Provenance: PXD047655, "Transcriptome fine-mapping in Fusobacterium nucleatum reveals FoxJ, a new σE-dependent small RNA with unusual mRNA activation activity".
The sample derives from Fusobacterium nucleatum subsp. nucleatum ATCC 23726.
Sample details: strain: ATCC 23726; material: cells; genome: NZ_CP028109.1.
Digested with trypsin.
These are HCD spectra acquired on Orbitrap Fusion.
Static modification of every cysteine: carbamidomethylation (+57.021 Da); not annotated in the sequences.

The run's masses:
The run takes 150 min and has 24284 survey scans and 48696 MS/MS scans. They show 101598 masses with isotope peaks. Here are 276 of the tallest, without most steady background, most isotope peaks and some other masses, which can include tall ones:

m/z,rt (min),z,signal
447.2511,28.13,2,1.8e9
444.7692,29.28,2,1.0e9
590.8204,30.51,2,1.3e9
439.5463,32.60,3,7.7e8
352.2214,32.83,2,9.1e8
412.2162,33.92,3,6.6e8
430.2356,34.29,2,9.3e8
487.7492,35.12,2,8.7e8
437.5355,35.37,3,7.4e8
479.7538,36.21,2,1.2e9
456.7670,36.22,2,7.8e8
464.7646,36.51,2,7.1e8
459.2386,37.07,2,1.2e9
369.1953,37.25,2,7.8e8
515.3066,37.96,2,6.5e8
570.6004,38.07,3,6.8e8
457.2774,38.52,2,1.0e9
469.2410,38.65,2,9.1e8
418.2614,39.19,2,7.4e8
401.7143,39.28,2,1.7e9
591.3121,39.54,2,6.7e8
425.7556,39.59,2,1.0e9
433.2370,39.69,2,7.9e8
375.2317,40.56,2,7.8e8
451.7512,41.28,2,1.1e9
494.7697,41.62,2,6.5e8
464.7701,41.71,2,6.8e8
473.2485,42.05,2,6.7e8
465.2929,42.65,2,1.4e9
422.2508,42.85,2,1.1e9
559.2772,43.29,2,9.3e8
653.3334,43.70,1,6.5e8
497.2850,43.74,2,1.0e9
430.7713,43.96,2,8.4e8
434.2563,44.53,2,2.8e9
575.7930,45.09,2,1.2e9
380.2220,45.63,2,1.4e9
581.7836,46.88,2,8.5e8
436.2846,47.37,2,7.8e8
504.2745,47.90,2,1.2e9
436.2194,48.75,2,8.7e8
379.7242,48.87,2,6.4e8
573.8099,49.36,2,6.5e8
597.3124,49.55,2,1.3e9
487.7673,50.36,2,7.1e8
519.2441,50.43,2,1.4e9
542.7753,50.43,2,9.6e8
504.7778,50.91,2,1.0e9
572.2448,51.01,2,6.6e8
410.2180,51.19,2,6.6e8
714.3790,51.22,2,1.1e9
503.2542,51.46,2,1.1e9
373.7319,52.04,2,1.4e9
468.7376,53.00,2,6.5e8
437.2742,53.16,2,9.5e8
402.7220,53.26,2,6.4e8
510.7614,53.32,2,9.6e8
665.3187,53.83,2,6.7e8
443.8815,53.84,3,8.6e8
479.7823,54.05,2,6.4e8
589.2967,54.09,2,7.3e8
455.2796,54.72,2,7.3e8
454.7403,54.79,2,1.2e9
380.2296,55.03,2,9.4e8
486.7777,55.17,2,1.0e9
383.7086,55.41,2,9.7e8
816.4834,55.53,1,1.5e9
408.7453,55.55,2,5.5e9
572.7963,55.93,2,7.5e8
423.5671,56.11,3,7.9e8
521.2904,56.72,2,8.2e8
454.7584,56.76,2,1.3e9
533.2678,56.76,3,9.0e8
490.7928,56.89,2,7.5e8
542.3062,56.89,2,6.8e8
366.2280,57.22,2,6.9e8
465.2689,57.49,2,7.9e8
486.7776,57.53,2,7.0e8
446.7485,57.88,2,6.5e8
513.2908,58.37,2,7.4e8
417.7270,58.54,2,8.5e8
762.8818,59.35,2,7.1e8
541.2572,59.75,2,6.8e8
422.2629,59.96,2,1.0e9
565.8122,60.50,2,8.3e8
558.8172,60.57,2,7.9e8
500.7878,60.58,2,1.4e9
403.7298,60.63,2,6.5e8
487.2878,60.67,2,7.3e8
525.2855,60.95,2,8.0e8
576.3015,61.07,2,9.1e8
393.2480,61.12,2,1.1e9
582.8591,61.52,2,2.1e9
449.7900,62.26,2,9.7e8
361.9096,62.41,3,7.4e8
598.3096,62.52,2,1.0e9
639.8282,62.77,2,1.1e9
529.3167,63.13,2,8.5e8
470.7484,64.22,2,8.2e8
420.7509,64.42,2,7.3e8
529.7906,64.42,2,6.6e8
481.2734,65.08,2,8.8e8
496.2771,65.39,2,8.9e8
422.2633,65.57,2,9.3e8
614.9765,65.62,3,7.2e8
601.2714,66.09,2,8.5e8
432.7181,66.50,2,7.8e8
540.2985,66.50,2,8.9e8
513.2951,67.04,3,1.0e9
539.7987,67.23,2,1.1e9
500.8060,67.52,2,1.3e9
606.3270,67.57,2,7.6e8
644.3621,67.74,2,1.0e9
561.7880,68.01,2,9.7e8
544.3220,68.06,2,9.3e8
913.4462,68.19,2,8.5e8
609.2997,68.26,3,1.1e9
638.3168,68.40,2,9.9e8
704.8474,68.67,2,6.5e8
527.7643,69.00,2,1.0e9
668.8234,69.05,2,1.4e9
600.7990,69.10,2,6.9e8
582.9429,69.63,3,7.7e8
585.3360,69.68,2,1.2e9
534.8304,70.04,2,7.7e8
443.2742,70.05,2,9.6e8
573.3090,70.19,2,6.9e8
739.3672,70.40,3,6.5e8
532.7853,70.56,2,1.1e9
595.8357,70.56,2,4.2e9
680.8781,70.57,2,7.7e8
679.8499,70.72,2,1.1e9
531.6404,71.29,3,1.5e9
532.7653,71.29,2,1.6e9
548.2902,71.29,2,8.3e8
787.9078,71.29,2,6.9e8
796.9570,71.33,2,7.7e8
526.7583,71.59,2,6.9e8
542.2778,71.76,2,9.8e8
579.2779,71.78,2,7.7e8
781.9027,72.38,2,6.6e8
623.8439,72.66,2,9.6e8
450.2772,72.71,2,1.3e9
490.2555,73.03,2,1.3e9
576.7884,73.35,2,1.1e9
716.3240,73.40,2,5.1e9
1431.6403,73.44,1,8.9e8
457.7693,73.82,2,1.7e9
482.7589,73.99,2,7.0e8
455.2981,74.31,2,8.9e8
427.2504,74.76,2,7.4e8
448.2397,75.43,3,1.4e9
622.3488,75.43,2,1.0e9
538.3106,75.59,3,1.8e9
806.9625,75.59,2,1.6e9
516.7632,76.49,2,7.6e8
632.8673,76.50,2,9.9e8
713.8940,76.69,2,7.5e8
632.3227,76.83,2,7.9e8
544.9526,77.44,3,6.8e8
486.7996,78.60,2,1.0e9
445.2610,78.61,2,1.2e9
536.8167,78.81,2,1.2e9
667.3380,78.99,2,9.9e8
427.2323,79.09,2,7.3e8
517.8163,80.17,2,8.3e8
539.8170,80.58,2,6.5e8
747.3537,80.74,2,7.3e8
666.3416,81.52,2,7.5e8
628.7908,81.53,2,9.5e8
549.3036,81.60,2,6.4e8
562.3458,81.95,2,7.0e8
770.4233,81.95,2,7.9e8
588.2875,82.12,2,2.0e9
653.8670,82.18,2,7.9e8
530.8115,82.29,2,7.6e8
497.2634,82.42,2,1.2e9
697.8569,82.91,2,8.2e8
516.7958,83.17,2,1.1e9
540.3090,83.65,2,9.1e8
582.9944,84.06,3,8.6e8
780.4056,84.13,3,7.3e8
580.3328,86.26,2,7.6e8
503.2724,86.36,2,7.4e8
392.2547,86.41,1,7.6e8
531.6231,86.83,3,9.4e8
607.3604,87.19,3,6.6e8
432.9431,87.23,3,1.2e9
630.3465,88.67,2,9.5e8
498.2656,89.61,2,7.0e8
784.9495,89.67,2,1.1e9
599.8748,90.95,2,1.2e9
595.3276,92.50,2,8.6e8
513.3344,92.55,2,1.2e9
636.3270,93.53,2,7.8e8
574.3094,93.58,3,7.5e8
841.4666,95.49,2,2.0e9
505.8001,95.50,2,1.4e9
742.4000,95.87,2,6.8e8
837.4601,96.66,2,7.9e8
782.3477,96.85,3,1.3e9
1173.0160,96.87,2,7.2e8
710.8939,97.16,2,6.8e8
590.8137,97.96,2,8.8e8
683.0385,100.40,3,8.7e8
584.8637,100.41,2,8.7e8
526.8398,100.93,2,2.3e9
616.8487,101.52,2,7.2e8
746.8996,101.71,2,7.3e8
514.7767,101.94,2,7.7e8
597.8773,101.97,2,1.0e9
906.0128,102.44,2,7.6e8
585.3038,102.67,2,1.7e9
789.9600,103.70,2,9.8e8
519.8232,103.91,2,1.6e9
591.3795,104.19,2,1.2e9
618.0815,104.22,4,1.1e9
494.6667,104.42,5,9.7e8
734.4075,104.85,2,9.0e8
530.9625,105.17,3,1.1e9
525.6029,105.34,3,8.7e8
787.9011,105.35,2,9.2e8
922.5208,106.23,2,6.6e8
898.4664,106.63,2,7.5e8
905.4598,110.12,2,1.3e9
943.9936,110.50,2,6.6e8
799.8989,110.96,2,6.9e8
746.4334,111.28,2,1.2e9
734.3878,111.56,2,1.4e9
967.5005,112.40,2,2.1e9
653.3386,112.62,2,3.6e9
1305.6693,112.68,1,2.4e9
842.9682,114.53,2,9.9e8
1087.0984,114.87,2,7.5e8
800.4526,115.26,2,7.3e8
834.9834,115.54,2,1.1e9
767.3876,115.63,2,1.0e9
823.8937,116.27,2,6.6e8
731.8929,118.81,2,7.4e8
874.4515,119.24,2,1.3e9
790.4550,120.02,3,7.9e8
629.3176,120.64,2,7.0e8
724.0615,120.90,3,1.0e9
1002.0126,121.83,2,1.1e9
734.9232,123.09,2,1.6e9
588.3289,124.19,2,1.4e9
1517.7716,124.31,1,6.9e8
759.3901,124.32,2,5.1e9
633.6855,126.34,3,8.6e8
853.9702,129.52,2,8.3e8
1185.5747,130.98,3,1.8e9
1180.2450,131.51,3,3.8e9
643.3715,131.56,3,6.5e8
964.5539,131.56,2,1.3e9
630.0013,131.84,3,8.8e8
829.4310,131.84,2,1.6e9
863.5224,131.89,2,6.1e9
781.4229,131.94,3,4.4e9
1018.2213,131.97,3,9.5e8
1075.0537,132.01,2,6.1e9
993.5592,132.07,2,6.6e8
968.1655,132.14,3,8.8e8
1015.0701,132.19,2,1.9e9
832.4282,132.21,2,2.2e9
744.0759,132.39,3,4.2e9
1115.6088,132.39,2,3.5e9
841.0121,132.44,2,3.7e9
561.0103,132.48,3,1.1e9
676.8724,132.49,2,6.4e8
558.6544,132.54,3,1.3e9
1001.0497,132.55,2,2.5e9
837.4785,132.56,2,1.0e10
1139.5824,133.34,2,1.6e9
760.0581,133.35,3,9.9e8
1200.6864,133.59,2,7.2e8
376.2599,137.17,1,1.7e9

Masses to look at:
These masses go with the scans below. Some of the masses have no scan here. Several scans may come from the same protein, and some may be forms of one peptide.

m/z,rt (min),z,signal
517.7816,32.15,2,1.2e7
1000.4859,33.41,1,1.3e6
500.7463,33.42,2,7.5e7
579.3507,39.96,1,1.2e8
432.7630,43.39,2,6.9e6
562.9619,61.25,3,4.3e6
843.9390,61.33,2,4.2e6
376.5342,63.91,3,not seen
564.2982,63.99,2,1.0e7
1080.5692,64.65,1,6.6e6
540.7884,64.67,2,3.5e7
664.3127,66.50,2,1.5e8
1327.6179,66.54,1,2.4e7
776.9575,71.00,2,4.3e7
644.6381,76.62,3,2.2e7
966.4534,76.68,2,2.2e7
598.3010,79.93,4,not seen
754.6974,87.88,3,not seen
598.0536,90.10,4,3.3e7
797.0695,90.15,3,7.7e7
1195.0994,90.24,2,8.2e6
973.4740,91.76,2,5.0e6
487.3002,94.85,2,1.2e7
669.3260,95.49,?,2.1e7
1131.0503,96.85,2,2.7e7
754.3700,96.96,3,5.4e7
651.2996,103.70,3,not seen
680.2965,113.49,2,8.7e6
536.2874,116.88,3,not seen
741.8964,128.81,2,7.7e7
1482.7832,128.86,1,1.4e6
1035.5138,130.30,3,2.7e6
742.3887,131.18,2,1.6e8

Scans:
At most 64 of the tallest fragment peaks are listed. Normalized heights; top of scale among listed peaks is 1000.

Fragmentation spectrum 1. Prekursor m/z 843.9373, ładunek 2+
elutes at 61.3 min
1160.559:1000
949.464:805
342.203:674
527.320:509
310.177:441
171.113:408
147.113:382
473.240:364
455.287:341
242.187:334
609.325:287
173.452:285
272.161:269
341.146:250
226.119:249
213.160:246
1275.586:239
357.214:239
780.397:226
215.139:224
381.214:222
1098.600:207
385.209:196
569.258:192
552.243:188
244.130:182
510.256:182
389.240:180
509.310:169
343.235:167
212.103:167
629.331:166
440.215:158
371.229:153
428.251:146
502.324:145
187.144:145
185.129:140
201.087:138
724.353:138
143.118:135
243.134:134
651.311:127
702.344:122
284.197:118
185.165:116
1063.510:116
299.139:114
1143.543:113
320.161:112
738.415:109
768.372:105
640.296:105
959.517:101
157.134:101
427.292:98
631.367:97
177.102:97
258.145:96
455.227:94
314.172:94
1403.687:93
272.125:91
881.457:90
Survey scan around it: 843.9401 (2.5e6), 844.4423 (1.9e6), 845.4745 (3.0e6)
Possible peptides: {"VAIKDPNPQDVEAYK": 0.99}
Protein: Peptidyl-prolyl cis-trans isomerase (HMPREF0397_1674, D5REN9)
Peak annotations:
y10: 1160.559
y8: 949.464
b5: 527.320
y2: 310.177
b2: 171.113
y1: 147.113
internal IK: 242.187
y5: 609.325
internal PQD: 341.146
internal PQ: 226.119
y11: 1275.586
internal IKD: 357.214
y3: 381.214
internal PQDVE: 569.258
internal PNPQD: 552.243
internal KD: 244.130
y4: 510.256
b5-H2O: 509.310
internal PN: 212.103
internal PQDV: 440.215
internal AIKD: 428.251
internal AI: 185.129
internal EA: 201.087
y6: 724.353
a2: 143.118
internal PNPQDV: 651.311
y12²⁺: 702.344
b3: 284.197
y9: 1063.510
y10-NH3: 1143.543
b7: 738.415
internal PQDVEA: 640.296
internal AI-CO: 157.134
internal KDPN: 455.227
y12: 1403.687

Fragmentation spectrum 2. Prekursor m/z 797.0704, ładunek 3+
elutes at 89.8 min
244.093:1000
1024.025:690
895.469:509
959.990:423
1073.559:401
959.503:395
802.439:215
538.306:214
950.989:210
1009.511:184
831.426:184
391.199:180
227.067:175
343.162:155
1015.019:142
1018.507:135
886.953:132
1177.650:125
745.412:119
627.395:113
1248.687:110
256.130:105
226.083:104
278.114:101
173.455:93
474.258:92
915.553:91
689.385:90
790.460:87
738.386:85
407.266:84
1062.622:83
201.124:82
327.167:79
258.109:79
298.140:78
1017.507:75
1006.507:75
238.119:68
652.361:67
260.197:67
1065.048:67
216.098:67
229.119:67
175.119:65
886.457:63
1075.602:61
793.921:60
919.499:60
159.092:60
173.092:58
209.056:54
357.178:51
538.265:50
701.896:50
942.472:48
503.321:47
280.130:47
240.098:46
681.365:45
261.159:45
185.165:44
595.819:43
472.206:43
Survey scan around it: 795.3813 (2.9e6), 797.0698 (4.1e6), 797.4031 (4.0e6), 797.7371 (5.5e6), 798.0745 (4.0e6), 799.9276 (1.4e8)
Possible peptides: {"DQVEQWNSVLDREYPNLRK": 0.99}
Protein: Peptidyl-prolyl cis-trans isomerase (HMPREF0397_1674, D5REN9)
Peak annotations:
b2: 244.093
y16²⁺: 1024.025
y14²⁺: 895.469
y17²⁺: 1073.559
y15²⁺: 959.503
y13²⁺: 802.439
y8²⁺: 538.306
y15-NH3²⁺: 950.989
b2-NH3: 227.067
b3: 343.162
y16-H2O²⁺: 1015.019
y14-NH3²⁺: 886.953
y12²⁺: 745.412
y5: 627.395
b2-H2O: 226.083
y6: 790.460
internal VE-CO: 201.124
internal EQ: 258.109
y10²⁺: 652.361
y17-NH3²⁺: 1065.048
a2: 216.098
internal VE: 229.119
y8: 1075.602
y13-NH3²⁺: 793.921
y7: 919.499
immonium W: 159.092
internal QVE: 357.178
y11²⁺: 701.896
internal EQ-H2O: 240.098
y9²⁺: 595.819
b4: 472.206

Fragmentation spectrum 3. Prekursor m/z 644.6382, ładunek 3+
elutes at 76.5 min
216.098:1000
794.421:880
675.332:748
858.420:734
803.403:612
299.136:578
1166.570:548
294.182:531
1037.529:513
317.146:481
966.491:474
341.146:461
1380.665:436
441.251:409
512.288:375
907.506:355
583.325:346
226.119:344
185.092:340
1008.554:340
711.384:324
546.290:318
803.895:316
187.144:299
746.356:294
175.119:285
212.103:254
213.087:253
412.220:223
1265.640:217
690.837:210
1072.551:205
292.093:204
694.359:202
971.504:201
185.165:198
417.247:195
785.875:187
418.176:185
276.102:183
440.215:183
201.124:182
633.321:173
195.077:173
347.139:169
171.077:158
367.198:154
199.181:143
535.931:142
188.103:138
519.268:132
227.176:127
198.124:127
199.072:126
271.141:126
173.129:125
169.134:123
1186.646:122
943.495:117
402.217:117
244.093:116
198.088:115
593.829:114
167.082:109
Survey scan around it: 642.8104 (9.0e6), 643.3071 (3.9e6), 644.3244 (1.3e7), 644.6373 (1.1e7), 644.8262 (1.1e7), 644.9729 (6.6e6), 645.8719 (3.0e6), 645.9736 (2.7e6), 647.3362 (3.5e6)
Possible peptides: {"DPNPQDVEAYKEELER": 0.99}
Protein: Peptidyl-prolyl cis-trans isomerase (HMPREF0397_1674, D5REN9)
Peak annotations:
y5: 675.332
a3: 299.136
y9: 1166.570
y8: 1037.529
y7: 966.491
internal PQD: 341.146
y11: 1380.665
a2: 185.092
y4: 546.290
y12-NH3²⁺: 746.356
y1: 175.119
b2: 213.087
y10: 1265.640
y11²⁺: 690.837
y3: 417.247
internal PQDV: 440.215
y10²⁺: 633.321
b2-H2O: 195.077
y13³⁺: 535.931
y8²⁺: 519.268
y6²⁺: 402.217

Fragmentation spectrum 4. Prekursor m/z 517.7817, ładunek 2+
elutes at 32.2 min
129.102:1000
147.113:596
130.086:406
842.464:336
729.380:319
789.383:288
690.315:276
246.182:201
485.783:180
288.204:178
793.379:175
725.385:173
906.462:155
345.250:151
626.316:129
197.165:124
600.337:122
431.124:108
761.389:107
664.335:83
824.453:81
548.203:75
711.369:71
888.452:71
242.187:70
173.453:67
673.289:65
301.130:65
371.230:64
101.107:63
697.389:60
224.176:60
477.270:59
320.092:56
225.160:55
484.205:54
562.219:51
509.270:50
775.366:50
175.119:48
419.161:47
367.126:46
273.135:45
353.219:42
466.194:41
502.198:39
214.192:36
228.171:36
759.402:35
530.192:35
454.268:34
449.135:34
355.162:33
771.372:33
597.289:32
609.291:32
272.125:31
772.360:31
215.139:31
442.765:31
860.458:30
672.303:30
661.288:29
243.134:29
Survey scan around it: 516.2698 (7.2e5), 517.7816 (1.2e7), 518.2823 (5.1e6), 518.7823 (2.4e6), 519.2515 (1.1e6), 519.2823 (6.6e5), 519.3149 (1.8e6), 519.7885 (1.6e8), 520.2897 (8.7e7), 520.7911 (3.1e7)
Possible peptides: {"KLEM(+15.99)GDVVK": 0.99}
Protein: Peptidyl-prolyl cis-trans isomerase (HMPREF0397_1674, D5REN9)
Peak annotations:
y1-H2O: 129.102
y1: 147.113
y1-NH3: 130.086
y8-CH4SO: 842.464
y7-CH4SO: 729.380
b7: 789.383
b6: 690.315
y2: 246.182
prec-CH4SO²⁺: 485.783
y7: 793.379
b7-CH4SO: 725.385
y8: 906.462
y3: 345.250
b6-CH4SO: 626.316
y6-CH4SO: 600.337
a7: 761.389
y6: 664.335
b8-CH4SO: 824.453
b8: 888.452
b2: 242.187
b6-NH3: 673.289
b3: 371.230
a1: 101.107
b2-H2O: 224.176
internal M(+15.99)GD: 320.092
b2-NH3: 225.160
prec-NH3²⁺: 509.270
y7-H2O: 775.366
internal M(+15.99)GDV: 419.161
b3-H2O: 353.219
a2: 214.192
y2-H2O: 228.171
b4-CH4SO: 454.268
internal EM(+15.99)GD: 449.135
b7-H2O: 771.372
internal GDV: 272.125
b7-NH3: 772.360
internal LE-CO: 215.139
a8: 860.458
b6-H2O: 672.303
internal LE: 243.134

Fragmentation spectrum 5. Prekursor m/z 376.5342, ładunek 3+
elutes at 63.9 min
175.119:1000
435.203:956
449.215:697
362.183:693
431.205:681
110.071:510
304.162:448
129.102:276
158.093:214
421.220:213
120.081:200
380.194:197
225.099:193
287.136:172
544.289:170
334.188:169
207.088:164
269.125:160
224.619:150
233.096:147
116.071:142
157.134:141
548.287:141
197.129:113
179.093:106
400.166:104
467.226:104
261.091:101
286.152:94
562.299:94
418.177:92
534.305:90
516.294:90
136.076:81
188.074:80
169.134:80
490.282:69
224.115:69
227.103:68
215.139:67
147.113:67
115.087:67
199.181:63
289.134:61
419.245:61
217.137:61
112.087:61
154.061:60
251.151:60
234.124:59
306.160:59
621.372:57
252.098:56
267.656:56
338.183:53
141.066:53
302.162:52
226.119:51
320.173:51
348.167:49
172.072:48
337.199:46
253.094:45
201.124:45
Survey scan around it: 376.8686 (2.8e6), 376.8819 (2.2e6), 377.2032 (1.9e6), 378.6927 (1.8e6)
Possible peptides: {"EIHSLLMER": 0.99}
Protein: Alpha-1,4 glucan phosphorylase (glgP, D5RDL7)
Peak annotations:
y1: 175.119
y3: 435.203
b4-H2O: 449.215
b3-H2O: 362.183
immonium H: 110.071
y2: 304.162
y1-NH3: 158.093
b3: 380.194
internal HS: 225.099
y2-NH3: 287.136
internal HS-H2O: 207.088
internal ME-CO: 233.096
y4: 548.287
b4: 467.226
internal ME: 261.091
y2-H2O: 286.152
b5-H2O: 562.299
y3-NH3: 418.177
a2: 215.139
immonium R-NH3: 112.087
internal IH: 251.151
internal IHS: 338.183
internal IHS-H2O: 320.173
internal SL: 201.124

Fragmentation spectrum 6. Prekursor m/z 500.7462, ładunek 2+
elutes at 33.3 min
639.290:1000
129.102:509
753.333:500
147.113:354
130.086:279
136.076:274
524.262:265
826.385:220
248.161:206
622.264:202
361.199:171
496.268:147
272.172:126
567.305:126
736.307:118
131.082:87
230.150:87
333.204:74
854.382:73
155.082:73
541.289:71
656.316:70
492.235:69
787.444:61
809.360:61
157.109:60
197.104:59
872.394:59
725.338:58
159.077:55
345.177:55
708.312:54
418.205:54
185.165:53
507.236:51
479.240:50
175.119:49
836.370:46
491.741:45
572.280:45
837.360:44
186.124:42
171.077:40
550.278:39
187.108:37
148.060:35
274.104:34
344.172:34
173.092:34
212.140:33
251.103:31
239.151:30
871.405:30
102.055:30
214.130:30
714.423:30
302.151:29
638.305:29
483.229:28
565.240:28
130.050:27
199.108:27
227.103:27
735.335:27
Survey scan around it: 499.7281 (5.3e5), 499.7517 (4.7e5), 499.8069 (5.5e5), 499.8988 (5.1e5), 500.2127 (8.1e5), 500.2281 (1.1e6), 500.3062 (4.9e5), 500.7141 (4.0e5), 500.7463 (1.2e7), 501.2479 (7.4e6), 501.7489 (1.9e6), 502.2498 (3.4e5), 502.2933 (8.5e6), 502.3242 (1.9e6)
Possible peptides: {"RGFYDNTK": 0.99}
Protein: Peptidyl-prolyl cis-trans isomerase (HMPREF0397_1674, D5REN9)
Peak annotations:
b5: 639.290
y1-H2O: 129.102
b6: 753.333
y1: 147.113
y1-NH3: 130.086
immonium Y: 136.076
b4: 524.262
a7: 826.385
y2: 248.161
b5-NH3: 622.264
b3: 361.199
a4: 496.268
b6-NH3: 736.307
y2-H2O: 230.150
a3: 333.204
b7: 854.382
prec-NH3²⁺: 492.235
b2-NH3: 197.104
a6: 725.338
y3-NH3: 345.177
b4-NH3: 507.236
b7-H2O: 836.370
prec-H2O²⁺: 491.741
b7-NH3: 837.360
b3-NH3: 344.172
b2: 214.130

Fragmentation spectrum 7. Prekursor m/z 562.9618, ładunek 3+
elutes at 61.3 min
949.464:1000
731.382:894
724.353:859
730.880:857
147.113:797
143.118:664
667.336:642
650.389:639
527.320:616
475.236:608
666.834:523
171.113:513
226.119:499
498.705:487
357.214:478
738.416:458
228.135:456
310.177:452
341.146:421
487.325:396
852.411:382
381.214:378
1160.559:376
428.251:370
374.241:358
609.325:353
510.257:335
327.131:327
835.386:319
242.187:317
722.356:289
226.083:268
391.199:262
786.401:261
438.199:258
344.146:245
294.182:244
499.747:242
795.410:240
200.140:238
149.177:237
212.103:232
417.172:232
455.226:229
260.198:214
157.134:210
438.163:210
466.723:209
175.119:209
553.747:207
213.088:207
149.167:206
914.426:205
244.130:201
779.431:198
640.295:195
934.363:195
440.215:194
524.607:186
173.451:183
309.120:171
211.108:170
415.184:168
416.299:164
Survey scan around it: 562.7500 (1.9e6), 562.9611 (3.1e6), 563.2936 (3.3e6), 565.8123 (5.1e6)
The same neutral mass as scan 1, at another charge and at about the same time. Recurring here: scan 1's y1, y2, y3, y4, y5, y6, y8 and y10.
Possible peptides: {"VAIKDPNPQDVEAYK": 0.99}
Protein: Peptidyl-prolyl cis-trans isomerase (HMPREF0397_1674, D5REN9)
Peak annotations:
y8: 949.464
y6: 724.353
y1: 147.113
a2: 143.118
b5: 527.320
y8²⁺: 475.236
b2: 171.113
internal IKD: 357.214
b7: 738.416
y2: 310.177
internal PQD: 341.146
y7: 852.411
y3: 381.214
y10: 1160.559
internal AIKD: 428.251
y5: 609.325
y4: 510.257
internal DPN: 327.131
y7-NH3: 835.386
internal DVE: 344.146
internal KDPN: 455.226
y8-NH3²⁺: 466.723
internal PQDVEA: 640.295
internal PQDV: 440.215
internal DVEA: 415.184

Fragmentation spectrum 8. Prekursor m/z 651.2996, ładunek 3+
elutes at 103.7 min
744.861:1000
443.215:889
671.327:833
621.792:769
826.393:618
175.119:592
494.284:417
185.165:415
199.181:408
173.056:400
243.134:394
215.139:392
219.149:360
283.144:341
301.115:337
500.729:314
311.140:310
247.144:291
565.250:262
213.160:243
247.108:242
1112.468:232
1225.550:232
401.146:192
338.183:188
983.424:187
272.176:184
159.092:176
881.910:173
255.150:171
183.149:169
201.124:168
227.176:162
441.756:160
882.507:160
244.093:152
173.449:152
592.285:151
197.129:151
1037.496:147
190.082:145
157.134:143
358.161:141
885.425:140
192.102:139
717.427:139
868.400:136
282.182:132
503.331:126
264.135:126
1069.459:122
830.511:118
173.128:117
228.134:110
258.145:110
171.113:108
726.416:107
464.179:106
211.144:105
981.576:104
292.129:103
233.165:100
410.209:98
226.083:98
Possible peptides: {"GDQYFVLEDFEDYRR": 0.99}
Protein: Alpha-1,4 glucan phosphorylase (glgP, D5RDL7)
Peak annotations:
y11²⁺: 744.861
y6²⁺: 443.215
y10²⁺: 671.327
y9²⁺: 621.792
y12²⁺: 826.393
y1: 175.119
y3: 494.284
internal VL-CO: 185.165
b2: 173.056
internal LE: 243.134
internal LE-CO: 215.139
internal FV-CO: 219.149
internal YF-CO: 283.144
b3: 301.115
y7²⁺: 500.729
internal YF: 311.140
internal FV: 247.144
y8²⁺: 565.250
internal VL: 213.160
y8-NH3: 1112.468
y9-NH3: 1225.550
y7-NH3: 983.424
y13-NH3²⁺: 881.910
internal DQ: 244.093
y4-NH3: 592.285
internal LED: 358.161
y6: 885.425
y6-NH3: 868.400
internal QY-CO: 264.135
b4: 464.179
internal QY: 292.129
internal YFV: 410.209

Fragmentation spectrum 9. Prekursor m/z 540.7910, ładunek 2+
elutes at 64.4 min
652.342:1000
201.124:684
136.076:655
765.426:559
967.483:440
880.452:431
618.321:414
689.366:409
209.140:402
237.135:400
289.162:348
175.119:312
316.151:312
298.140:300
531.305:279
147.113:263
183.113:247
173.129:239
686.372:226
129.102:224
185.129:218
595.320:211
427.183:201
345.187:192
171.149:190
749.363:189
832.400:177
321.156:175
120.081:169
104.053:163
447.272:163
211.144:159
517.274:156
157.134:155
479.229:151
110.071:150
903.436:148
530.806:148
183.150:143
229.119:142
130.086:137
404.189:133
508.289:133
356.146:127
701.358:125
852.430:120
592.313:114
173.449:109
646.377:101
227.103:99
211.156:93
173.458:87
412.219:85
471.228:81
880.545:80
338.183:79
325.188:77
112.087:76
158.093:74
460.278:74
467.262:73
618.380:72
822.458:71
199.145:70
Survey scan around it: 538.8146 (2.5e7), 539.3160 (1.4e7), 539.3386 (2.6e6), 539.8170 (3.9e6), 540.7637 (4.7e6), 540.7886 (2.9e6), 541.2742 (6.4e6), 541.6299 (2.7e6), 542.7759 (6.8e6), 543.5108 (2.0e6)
Possible peptides: {"LSDLGSGIYR": 0.99}
Protein: Alpha-1,4 glucan phosphorylase (glgP, D5RDL7)
Peak annotations:
y6: 652.342
b2: 201.124
immonium Y: 136.076
y7: 765.426
y9: 967.483
y8: 880.452
y5-H2O²⁺: 289.162
y1: 175.119
b3: 316.151
b3-H2O: 298.140
b2-H2O: 183.113
a2: 173.129
y5: 595.320
y2-NH3: 321.156
internal DL: 229.119
y4: 508.289
y2: 338.183
immonium R-NH3: 112.087
y1-NH3: 158.093

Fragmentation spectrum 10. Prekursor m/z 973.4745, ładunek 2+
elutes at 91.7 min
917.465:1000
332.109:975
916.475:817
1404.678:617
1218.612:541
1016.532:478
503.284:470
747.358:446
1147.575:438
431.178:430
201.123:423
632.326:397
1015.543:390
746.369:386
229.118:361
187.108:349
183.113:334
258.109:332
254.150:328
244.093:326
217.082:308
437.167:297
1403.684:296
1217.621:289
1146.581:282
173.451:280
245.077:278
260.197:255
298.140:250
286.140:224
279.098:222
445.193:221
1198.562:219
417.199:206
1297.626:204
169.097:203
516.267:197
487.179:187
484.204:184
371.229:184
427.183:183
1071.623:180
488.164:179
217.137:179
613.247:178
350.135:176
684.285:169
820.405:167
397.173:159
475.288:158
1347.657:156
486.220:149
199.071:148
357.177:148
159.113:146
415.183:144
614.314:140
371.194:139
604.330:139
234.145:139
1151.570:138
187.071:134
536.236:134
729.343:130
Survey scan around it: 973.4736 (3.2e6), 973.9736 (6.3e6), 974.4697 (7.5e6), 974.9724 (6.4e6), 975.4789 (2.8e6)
Possible peptides: {"ISAYDVVNTYSEEQLSK": 0.90}
Protein: Ribosomal RNA small subunit methyltransferase H (mraW, D5RFI9)
Peak annotations:
y13-H2O²⁺: 747.358
b2: 201.123
b2-H2O: 183.113
b3-H2O: 254.150
y10: 1198.562
y11: 1297.626
y7: 820.405
y4: 475.288
y5: 604.330
y2: 234.145

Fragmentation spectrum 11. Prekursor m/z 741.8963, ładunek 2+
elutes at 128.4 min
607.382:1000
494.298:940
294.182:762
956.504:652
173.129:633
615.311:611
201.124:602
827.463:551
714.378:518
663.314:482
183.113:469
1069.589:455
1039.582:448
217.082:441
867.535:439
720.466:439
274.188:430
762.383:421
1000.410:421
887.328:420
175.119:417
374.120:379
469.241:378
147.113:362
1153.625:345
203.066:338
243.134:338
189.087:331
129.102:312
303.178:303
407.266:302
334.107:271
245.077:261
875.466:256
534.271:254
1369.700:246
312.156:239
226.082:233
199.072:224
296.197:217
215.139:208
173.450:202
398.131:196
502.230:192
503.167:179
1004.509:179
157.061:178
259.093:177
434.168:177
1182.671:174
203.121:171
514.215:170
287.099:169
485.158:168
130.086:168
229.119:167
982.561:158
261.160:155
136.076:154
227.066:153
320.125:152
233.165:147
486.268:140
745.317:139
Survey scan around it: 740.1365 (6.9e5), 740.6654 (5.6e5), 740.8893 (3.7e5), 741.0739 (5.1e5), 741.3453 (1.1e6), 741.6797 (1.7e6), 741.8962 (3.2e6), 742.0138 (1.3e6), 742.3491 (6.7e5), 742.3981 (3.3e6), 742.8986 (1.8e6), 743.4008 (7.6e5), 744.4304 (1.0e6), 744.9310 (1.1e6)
Possible peptides: {"ISENGDFILSLFK": 0.99}
Protein: Peptidyl-prolyl cis-trans isomerase (HMPREF0397_1674, D5REN9)
Peak annotations:
y5: 607.382
y4: 494.298
y2: 294.182
a2: 173.129
b2: 201.124
b2-H2O: 183.113
y9: 1039.582
y7: 867.535
y6: 720.466
y1: 147.113
y10: 1153.625
y1-H2O: 129.102
y3: 407.266
y12: 1369.700
b3-H2O: 312.156
internal NGDF: 434.168
internal NGD: 287.099
y1-NH3: 130.086
y8: 982.561
internal GDF: 320.125
b7-H2O: 745.317

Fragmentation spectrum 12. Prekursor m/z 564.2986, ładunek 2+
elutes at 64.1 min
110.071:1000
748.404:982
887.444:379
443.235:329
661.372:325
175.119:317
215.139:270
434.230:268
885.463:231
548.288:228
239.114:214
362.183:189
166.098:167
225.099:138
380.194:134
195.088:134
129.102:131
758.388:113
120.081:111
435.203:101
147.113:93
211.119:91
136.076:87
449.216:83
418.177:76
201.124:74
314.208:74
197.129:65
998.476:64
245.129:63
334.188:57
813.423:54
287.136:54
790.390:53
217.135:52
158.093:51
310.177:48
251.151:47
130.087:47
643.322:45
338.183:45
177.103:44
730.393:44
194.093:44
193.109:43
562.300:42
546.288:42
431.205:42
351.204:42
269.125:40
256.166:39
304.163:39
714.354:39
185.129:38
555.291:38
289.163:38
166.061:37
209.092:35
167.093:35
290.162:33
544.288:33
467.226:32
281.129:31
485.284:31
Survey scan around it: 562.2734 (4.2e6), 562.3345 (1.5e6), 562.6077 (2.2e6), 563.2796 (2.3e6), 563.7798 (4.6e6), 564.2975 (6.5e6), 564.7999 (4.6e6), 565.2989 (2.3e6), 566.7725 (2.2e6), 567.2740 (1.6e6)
Same neutral mass as scan 5, at another charge and at about the same time. Recurring here: that scan's b3, b4, y1, y2, y3 and y4.
Possible peptides: {"EIHSLLMER": 0.99}
Protein: Alpha-1,4 glucan phosphorylase (glgP, D5RDL7)
Peak annotations:
immonium H: 110.071
y6: 748.404
y7²⁺: 443.235
y5: 661.372
y1: 175.119
a2: 215.139
y7-H2O²⁺: 434.230
y7: 885.463
y4: 548.288
b3-H2O: 362.183
internal HS: 225.099
b3: 380.194
y3: 435.203
b4-H2O: 449.216
y3-NH3: 418.177
internal SL: 201.124
internal SLL: 314.208
y2-NH3: 287.136
y1-NH3: 158.093
internal IH: 251.151
internal IHS: 338.183
y6-H2O: 730.393
b5-H2O: 562.300
y2: 304.163
prec-H2O²⁺: 555.291
b4: 467.226

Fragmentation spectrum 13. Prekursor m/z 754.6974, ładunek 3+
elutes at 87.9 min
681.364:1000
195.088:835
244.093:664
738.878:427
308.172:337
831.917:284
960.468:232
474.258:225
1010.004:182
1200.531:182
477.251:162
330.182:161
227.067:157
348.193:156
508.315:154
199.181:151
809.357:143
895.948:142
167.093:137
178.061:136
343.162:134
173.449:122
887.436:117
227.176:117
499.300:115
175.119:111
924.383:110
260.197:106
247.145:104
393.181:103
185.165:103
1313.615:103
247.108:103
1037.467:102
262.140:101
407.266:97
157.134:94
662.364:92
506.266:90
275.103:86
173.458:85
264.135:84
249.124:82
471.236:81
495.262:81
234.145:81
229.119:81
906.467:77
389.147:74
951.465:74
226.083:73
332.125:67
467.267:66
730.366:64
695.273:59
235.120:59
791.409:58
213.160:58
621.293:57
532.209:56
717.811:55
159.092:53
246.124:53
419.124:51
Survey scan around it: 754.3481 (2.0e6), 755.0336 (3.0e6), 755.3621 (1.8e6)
Compared with scan 2, the neutral mass is about 127.12 Da lighter. Recurring here: scan 2's b2 and b3. Moved by the same mass, divided by the ion's charge: scan 2's y13²⁺ to 738.878 (y12²⁺ here), y14²⁺ to 831.917 (y13²⁺ here), y15²⁺ to 895.948 (y14²⁺ here), y16²⁺ to 960.468 (y15²⁺ here), y17²⁺ to 1010.004 (y16²⁺ here).
Possible peptides: {"DQVEQWN(+0.98)SVLDREYPNLR": 0.99}
Protein: Peptidyl-prolyl cis-trans isomerase (HMPREF0397_1674, D5REN9)
Peak annotations:
y11²⁺: 681.364
b2: 244.093
y12²⁺: 738.878
y13²⁺: 831.917
y15²⁺: 960.468
y7²⁺: 474.258
y16²⁺: 1010.004
b2-NH3: 227.067
y14²⁺: 895.948
b3: 343.162
y14-NH3²⁺: 887.436
y4: 499.300
y1: 175.119
internal VL-CO: 185.165
y5: 662.364
internal VE: 229.119
internal WN(+0.98)S: 389.147
y15-H2O²⁺: 951.465
b2-H2O: 226.083
y12-NH3²⁺: 730.366
y6: 791.409
internal VL: 213.160
immonium W: 159.092

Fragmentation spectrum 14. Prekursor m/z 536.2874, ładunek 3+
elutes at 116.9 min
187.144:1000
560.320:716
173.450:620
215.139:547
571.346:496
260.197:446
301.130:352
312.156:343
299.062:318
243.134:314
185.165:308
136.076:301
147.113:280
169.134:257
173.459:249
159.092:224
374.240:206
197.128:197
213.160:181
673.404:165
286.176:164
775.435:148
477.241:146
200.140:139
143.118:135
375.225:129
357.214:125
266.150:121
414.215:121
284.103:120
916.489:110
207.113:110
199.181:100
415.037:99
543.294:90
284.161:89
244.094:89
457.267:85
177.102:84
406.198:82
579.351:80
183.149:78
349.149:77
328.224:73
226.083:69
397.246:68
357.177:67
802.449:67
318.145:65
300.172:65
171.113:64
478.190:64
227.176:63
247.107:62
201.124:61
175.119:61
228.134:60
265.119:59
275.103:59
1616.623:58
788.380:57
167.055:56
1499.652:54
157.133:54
Possible peptides: {"TILEYANEIWNIK": 0.99}
Protein: Alpha-1,4 glucan phosphorylase (glgP, D5RDL7)
Peak annotations:
a2: 187.144
y4: 560.320
b2: 215.139
y2: 260.197
internal WN: 301.130
internal LE: 243.134
immonium Y: 136.076
y1: 147.113
immonium W: 159.092
y3: 374.240
b2-H2O: 197.128
y5: 673.404
internal NI-CO: 200.140
y3-NH3: 357.214
internal IWN: 414.215
y7: 916.489
internal IL-CO: 199.181
y4-NH3: 543.294
internal NE: 244.094
b4: 457.267
internal LEY: 406.198
internal YAN: 349.149
b3: 328.224
internal NE-H2O: 226.083
internal NEI: 357.177
y6: 802.449
internal IW: 300.172
internal IL: 227.176
internal NI: 228.134
b7-NH3: 788.380

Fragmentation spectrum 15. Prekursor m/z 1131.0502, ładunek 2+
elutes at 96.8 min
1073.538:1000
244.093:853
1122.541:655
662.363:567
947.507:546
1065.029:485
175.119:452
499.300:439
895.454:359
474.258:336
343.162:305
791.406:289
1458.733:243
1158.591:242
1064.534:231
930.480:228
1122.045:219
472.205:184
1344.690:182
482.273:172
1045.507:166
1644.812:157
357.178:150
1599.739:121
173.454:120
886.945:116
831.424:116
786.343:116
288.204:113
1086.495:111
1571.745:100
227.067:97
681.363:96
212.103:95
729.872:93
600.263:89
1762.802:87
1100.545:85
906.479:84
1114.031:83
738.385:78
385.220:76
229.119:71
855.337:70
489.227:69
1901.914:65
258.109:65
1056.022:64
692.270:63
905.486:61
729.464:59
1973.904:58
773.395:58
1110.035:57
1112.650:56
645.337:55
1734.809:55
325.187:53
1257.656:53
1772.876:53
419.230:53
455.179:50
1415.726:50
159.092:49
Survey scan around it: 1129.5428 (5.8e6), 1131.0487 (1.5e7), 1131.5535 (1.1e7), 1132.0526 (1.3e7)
Against scan 13, this peptide measures about 0.98 Da lighter. Shared peaks include scan 13's b2, b3, y1, y4, y5, y6 and y11²⁺. Shifted by that mass, divided by the ion's charge: that scan's y12²⁺ to 738.385, y13²⁺ to 831.424, y14²⁺ to 895.454.
Possible peptides: {"DQVEQWNSVLDREYPNLR": 0.99}
Protein: Peptidyl-prolyl cis-trans isomerase (HMPREF0397_1674, D5REN9)
Peak annotations:
y17²⁺: 1073.538
b2: 244.093
prec-NH3²⁺: 1122.541
y5: 662.363
y7: 947.507
y17-NH3²⁺: 1065.029
y1: 175.119
y4: 499.300
y14²⁺: 895.454
b3: 343.162
y6: 791.406
y12-NH3: 1458.733
y9-NH3: 1158.591
y17-H2O²⁺: 1064.534
y7-NH3: 930.480
prec-H2O²⁺: 1122.045
b4: 472.205
y11-NH3: 1344.690
y4-NH3: 482.273
y8-NH3: 1045.507
y13-NH3: 1644.812
internal QVE: 357.178
b13: 1599.739
y14-NH3²⁺: 886.945
y13²⁺: 831.424
b6: 786.343
y2: 288.204
b9: 1086.495
a13: 1571.745
b2-NH3: 227.067
y11²⁺: 681.363
internal PN: 212.103
y12-NH3²⁺: 729.872
b5: 600.263
b14: 1762.802
y12²⁺: 738.385
y3-NH3: 385.220
internal VE: 229.119
y15-NH3: 1901.914
internal EQ: 258.109
b16: 1973.904
y6-H2O: 773.395
y5-NH3: 645.337
a14: 1734.809
internal PNL: 325.187
y10-NH3: 1257.656
y14-NH3: 1772.876
b4-NH3: 455.179
immonium W: 159.092

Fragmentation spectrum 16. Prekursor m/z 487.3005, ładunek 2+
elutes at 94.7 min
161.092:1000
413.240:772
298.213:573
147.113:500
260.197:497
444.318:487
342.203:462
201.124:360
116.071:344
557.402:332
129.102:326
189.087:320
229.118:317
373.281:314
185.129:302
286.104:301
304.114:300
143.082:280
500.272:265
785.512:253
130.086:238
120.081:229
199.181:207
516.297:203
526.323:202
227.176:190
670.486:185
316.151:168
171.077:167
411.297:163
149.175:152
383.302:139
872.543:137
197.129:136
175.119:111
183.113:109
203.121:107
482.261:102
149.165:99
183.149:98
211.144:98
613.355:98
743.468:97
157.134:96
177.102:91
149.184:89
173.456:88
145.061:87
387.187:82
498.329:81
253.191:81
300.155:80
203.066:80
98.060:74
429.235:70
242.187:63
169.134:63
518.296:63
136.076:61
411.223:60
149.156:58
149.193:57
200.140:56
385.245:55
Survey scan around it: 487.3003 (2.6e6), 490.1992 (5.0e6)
Possible peptides: {"TSDLIALIK": 0.99}
Protein: Ribosomal RNA small subunit methyltransferase H (mraW, D5RFI9)
Peak annotations:
a2: 161.092
internal DLIA: 413.240
internal LIA: 298.213
y1: 147.113
y2: 260.197
y4: 444.318
internal DLI: 342.203
y5: 557.402
y1-H2O: 129.102
b2: 189.087
y3: 373.281
b3-H2O: 286.104
b3: 304.114
y7: 785.512
y1-NH3: 130.086
y6: 670.486
internal SDL: 316.151
b2-H2O: 171.077
internal LIAL: 411.297
y8: 872.543
internal SDLI: 429.235
y2-H2O: 242.187

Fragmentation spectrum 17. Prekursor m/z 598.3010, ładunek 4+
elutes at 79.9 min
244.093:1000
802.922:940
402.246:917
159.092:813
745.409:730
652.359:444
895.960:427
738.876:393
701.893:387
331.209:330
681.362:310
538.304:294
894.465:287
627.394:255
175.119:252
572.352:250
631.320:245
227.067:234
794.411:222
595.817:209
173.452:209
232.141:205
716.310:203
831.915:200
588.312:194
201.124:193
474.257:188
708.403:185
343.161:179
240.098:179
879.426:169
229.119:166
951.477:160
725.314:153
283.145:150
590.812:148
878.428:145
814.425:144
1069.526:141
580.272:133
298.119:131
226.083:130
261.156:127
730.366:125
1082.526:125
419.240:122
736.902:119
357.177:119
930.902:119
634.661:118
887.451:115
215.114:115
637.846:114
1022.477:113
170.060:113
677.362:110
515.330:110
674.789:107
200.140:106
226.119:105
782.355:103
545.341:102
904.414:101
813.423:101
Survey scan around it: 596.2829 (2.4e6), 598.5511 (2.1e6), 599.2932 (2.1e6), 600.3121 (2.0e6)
Relative to scan 2, the neutral mass is about 0.99 Da heavier. The peaks in common include scan 2's b2, b3, y5, y8²⁺, y9²⁺, y10²⁺, y11²⁺ and y12²⁺. Moved by the same mass, divided by the ion's charge: that scan's y13²⁺ to 802.922, y14²⁺ to 895.960.
Possible peptides: {"DQVEQWN(+0.98)SVLDREYPNLRK": 0.99}
Protein: Peptidyl-prolyl cis-trans isomerase (HMPREF0397_1674, D5REN9)
Peak annotations:
b2: 244.093
y13²⁺: 802.922
immonium W: 159.092
y12²⁺: 745.409
y10²⁺: 652.359
y14²⁺: 895.960
y11²⁺: 701.893
y8²⁺: 538.304
y5: 627.394
b2-NH3: 227.067
y13-NH3²⁺: 794.411
y9²⁺: 595.817
internal VE-CO: 201.124
b3: 343.161
internal VE: 229.119
y15-NH3²⁺: 951.477
b2-H2O: 226.083
y12-NH3²⁺: 736.902
internal QVE: 357.177
y14-NH3²⁺: 887.451
y3-NH3²⁺: 200.140

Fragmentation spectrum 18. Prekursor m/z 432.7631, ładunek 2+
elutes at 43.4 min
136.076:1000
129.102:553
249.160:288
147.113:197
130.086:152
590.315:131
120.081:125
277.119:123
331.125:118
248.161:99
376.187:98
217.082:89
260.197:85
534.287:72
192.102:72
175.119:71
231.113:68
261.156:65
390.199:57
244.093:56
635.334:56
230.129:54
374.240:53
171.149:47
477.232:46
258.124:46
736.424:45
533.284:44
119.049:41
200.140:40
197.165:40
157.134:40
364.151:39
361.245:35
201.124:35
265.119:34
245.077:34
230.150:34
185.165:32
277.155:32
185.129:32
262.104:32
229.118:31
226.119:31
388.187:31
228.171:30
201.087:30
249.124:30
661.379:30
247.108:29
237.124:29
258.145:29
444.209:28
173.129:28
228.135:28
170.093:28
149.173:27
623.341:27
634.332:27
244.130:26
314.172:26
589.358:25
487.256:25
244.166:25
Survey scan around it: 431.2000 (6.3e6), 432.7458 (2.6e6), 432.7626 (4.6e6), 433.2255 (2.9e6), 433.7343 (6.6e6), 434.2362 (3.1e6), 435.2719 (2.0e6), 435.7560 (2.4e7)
Possible peptides: unassigned

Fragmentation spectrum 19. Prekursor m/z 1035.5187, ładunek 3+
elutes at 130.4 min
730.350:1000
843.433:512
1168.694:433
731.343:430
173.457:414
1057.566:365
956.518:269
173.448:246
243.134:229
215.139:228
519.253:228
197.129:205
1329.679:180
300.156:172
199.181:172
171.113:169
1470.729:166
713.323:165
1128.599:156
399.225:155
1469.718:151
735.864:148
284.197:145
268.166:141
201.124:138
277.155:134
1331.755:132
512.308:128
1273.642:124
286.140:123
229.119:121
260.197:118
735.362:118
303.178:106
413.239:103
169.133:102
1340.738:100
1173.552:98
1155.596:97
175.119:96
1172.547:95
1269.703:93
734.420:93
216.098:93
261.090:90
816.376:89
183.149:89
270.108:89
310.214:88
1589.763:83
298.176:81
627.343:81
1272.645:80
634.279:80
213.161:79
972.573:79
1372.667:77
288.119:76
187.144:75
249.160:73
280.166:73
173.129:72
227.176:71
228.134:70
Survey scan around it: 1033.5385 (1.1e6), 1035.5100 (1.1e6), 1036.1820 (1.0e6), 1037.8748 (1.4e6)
Possible peptides: no confident match
A peptide near this m/z would explain some peaks: IIGIDLGTTNSCVAVMEGGSATIIPNSEGAR, charge 3, m/z 1035.18; its peaks: y1 175.119, b2 227.176, b3 284.197, y3 303.178, b5 512.308, y5 519.253, y7 730.350, y8 843.433, y9 956.518, y10 1057.566, y11 1128.599, y14 1329.679, y16 1589.763

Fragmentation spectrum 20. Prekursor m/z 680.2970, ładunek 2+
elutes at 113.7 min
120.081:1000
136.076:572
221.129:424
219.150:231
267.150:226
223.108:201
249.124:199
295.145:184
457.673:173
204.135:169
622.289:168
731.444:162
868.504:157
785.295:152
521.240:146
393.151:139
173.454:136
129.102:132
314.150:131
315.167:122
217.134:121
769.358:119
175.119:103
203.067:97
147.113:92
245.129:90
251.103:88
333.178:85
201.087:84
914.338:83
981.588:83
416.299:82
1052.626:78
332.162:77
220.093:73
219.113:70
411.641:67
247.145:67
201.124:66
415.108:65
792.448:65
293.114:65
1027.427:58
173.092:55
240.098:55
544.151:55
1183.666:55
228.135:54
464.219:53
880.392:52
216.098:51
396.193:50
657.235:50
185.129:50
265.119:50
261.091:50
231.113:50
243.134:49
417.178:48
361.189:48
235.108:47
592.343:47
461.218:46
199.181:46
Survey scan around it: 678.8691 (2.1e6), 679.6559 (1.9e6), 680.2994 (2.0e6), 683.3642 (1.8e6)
Possible peptides: unidentified
A peptide near this m/z would explain some peaks: FFSQPFSVAEQFTGMEGK, charge 3, m/z 679.65; its peaks: y1 147.113, y2 204.135, b2 295.145, y3 333.178, y4 464.219, y5 521.240, y6 622.289, y7 769.358

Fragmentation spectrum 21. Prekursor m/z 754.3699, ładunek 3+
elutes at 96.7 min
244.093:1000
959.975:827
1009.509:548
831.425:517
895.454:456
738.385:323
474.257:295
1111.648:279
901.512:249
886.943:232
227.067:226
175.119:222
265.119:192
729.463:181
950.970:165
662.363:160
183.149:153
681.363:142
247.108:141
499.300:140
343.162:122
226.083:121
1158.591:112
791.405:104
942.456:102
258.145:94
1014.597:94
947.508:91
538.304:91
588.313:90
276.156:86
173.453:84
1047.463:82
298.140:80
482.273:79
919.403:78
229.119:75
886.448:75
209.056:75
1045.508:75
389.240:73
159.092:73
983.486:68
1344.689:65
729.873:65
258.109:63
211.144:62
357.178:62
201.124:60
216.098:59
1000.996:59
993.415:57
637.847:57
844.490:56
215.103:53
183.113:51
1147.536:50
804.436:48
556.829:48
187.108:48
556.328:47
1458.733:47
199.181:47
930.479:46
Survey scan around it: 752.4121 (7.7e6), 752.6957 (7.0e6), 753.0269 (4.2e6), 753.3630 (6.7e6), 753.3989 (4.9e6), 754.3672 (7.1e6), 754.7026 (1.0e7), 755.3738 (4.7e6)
The same neutral mass as scan 15, at another charge and at about the same time. The peaks in common include scan 15's y4, y5, y6, y7, y11²⁺, y12²⁺, y13²⁺ and y14²⁺.
Possible peptides: {"DQVEQWNSVLDREYPNLR": 0.99}
Protein: Peptidyl-prolyl cis-trans isomerase (HMPREF0397_1674, D5REN9)
Peak annotations:
b2: 244.093
y15²⁺: 959.975
y16²⁺: 1009.509
y13²⁺: 831.425
y14²⁺: 895.454
y12²⁺: 738.385
y7²⁺: 474.257
y14-NH3²⁺: 886.943
b2-NH3: 227.067
y1: 175.119
y15-H2O²⁺: 950.970
y5: 662.363
y11²⁺: 681.363
y4: 499.300
b3: 343.162
b2-H2O: 226.083
y9-NH3: 1158.591
y6: 791.405
y7: 947.508
y9²⁺: 588.313
y4-NH3: 482.273
internal VE: 229.119
y14-H2O²⁺: 886.448
y8-NH3: 1045.508
immonium W: 159.092
y11-NH3: 1344.689
y12-NH3²⁺: 729.873
internal EQ: 258.109
internal QVE: 357.178
internal VE-CO: 201.124
a2: 216.098
y16-NH3²⁺: 1000.996
y10²⁺: 637.847
internal SV: 187.108
y12-NH3: 1458.733
y7-NH3: 930.479

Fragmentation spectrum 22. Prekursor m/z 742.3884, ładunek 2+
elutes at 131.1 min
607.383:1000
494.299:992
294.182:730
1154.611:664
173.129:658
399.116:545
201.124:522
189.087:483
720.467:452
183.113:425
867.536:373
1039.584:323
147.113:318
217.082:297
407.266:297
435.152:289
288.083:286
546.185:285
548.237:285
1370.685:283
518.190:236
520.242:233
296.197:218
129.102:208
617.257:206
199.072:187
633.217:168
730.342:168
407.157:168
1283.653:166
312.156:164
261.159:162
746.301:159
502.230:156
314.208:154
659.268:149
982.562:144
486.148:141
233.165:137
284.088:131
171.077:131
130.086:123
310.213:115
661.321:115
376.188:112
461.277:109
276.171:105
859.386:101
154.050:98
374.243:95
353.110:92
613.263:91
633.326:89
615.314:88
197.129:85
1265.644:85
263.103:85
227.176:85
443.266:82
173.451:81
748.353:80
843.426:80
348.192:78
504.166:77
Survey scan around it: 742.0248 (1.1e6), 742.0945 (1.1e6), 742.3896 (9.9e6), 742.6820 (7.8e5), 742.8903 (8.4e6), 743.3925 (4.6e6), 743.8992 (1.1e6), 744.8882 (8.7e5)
Compared with scan 11, this peptide measures about 0.98 Da heavier. Shared peaks include that scan's y2, y3, y4, y5, y6, y7, y8 and y9. Shifted by that mass: that scan's y10 to 1154.611, y12 to 1370.685.
Possible peptides: {"ISEN(+0.98)GDFILSLFK": 0.99}
Protein: Peptidyl-prolyl cis-trans isomerase (HMPREF0397_1674, D5REN9)
Peak annotations:
y5: 607.383
y4: 494.299
y2: 294.182
y10: 1154.611
a2: 173.129
b2: 201.124
internal SE-CO: 189.087
y6: 720.467
b2-H2O: 183.113
y7: 867.536
y9: 1039.584
y1: 147.113
internal SE: 217.082
y3: 407.266
internal N(+0.98)GDF: 435.152
internal N(+0.98)GD: 288.083
y12: 1370.685
internal ILS-H2O: 296.197
y1-H2O: 129.102
internal SE-H2O: 199.072
y11: 1283.653
b3-H2O: 312.156
internal FI: 261.159
b7-H2O: 746.301
internal ILS: 314.208
y8: 982.562
internal FI-CO: 233.165
y1-NH3: 130.086
internal DFI: 376.188
internal FILS: 461.277
y2-H2O: 276.171
b8-H2O: 859.386
internal FIL: 374.243
y11-H2O²⁺: 633.326
y11-H2O: 1265.644
internal DF: 263.103
internal IL: 227.176
internal SLF: 348.192

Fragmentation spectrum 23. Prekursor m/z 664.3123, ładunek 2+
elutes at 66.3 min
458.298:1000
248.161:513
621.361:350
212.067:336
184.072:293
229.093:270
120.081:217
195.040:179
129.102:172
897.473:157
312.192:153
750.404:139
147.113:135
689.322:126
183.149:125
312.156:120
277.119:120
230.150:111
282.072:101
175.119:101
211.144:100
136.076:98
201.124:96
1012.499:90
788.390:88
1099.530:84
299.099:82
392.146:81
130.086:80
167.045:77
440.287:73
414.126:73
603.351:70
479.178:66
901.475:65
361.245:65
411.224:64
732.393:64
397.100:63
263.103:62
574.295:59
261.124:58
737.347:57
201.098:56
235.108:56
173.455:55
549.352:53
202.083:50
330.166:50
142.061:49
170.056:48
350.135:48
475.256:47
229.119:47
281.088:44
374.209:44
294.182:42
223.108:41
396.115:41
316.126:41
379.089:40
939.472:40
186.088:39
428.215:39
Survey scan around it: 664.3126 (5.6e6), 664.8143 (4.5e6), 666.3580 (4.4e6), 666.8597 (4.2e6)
Possible peptides: {"NNSDFEYPITK": 0.99}
Protein: Peptidyl-prolyl cis-trans isomerase (HMPREF0397_1674, D5REN9)
Peak annotations:
y4: 458.298
y2: 248.161
y5: 621.361
b2-NH3: 212.067
internal NS-H2O: 184.072
b2: 229.093
immonium F: 120.081
y1-H2O: 129.102
y7: 897.473
internal PIT: 312.192
y6: 750.404
y1: 147.113
internal PI-CO: 183.149
internal FE: 277.119
y2-H2O: 230.150
internal PI: 211.144
immonium Y: 136.076
y8: 1012.499
y9: 1099.530
b3-NH3: 299.099
internal DFE: 392.146
y1-NH3: 130.086
y4-H2O: 440.287
b4-NH3: 414.126
y5-H2O: 603.351
internal SDFE: 479.178
y3: 361.245
y6-H2O: 732.393
internal DF: 263.103
internal YP: 261.124
a2: 201.098
internal DF-CO: 235.108
internal NS: 202.083
internal SDF: 350.135
internal YPIT: 475.256
internal YPI: 374.209
internal PIT-H2O: 294.182
b3: 316.126

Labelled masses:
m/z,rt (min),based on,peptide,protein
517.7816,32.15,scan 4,KLEM(+15.99)GDVVK,Peptidyl-prolyl cis-trans isomerase (D5REN9)
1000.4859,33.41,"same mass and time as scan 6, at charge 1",RGFYDNTK,Peptidyl-prolyl cis-trans isomerase (D5REN9)
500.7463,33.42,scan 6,RGFYDNTK,Peptidyl-prolyl cis-trans isomerase (D5REN9)
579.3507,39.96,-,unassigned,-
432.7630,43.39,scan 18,unassigned,-
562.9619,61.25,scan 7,VAIKDPNPQDVEAYK,Peptidyl-prolyl cis-trans isomerase (D5REN9)
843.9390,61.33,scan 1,VAIKDPNPQDVEAYK,Peptidyl-prolyl cis-trans isomerase (D5REN9)
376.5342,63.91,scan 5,EIHSLLMER,glgP
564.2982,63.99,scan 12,EIHSLLMER,glgP
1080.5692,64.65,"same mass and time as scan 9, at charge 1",LSDLGSGIYR,glgP
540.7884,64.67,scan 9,LSDLGSGIYR,glgP
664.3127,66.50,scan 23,NNSDFEYPITK,Peptidyl-prolyl cis-trans isomerase (D5REN9)
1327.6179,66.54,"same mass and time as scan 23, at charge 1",NNSDFEYPITK,Peptidyl-prolyl cis-trans isomerase (D5REN9)
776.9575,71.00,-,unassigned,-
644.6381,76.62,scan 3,DPNPQDVEAYKEELER,Peptidyl-prolyl cis-trans isomerase (D5REN9)
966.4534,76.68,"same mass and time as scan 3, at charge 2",DPNPQDVEAYKEELER,Peptidyl-prolyl cis-trans isomerase (D5REN9)
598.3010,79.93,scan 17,DQVEQWN(+0.98)SVLDREYPNLRK,Peptidyl-prolyl cis-trans isomerase (D5REN9)
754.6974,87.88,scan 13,DQVEQWN(+0.98)SVLDREYPNLR,Peptidyl-prolyl cis-trans isomerase (D5REN9)
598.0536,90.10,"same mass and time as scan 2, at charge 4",DQVEQWNSVLDREYPNLRK,Peptidyl-prolyl cis-trans isomerase (D5REN9)
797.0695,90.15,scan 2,DQVEQWNSVLDREYPNLRK,Peptidyl-prolyl cis-trans isomerase (D5REN9)
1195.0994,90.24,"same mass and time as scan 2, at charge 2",DQVEQWNSVLDREYPNLRK,Peptidyl-prolyl cis-trans isomerase (D5REN9)
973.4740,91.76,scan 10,ISAYDVVNTYSEEQLSK,mraW
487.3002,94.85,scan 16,TSDLIALIK,mraW
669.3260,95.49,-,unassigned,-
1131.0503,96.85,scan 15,DQVEQWNSVLDREYPNLR,Peptidyl-prolyl cis-trans isomerase (D5REN9)
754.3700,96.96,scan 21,DQVEQWNSVLDREYPNLR,Peptidyl-prolyl cis-trans isomerase (D5REN9)
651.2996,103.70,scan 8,GDQYFVLEDFEDYRR,glgP
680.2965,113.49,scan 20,unassigned,-
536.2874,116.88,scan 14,TILEYANEIWNIK,glgP
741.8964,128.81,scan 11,ISENGDFILSLFK,Peptidyl-prolyl cis-trans isomerase (D5REN9)
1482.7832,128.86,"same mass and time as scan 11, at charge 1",ISENGDFILSLFK,Peptidyl-prolyl cis-trans isomerase (D5REN9)
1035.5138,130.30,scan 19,unassigned,-
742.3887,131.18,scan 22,ISEN(+0.98)GDFILSLFK,Peptidyl-prolyl cis-trans isomerase (D5REN9)

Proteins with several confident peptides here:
- Scans 1, 2, 3, 4, 6, 7, 11, 13, 15, 17, 21, 22 and 23: 8 peptides of Peptidyl-prolyl cis-trans isomerase (HMPREF0397_1674, D5REN9). These scans cover residues 77-84, 172-180, 184-235 and 243-253 of its 274 residues.
- Scans 5, 8, 9, 12 and 14: 4 peptides of Alpha-1,4 glucan phosphorylase (glgP, D5RDL7). These scans cover residues 730-763 and 797-809 of its 814 residues.
- Scans 10 and 16: 2 peptides of Ribosomal RNA small subunit methyltransferase H (mraW, D5RFI9). These scans cover residues 138-154 and 184-192 of its 314 residues.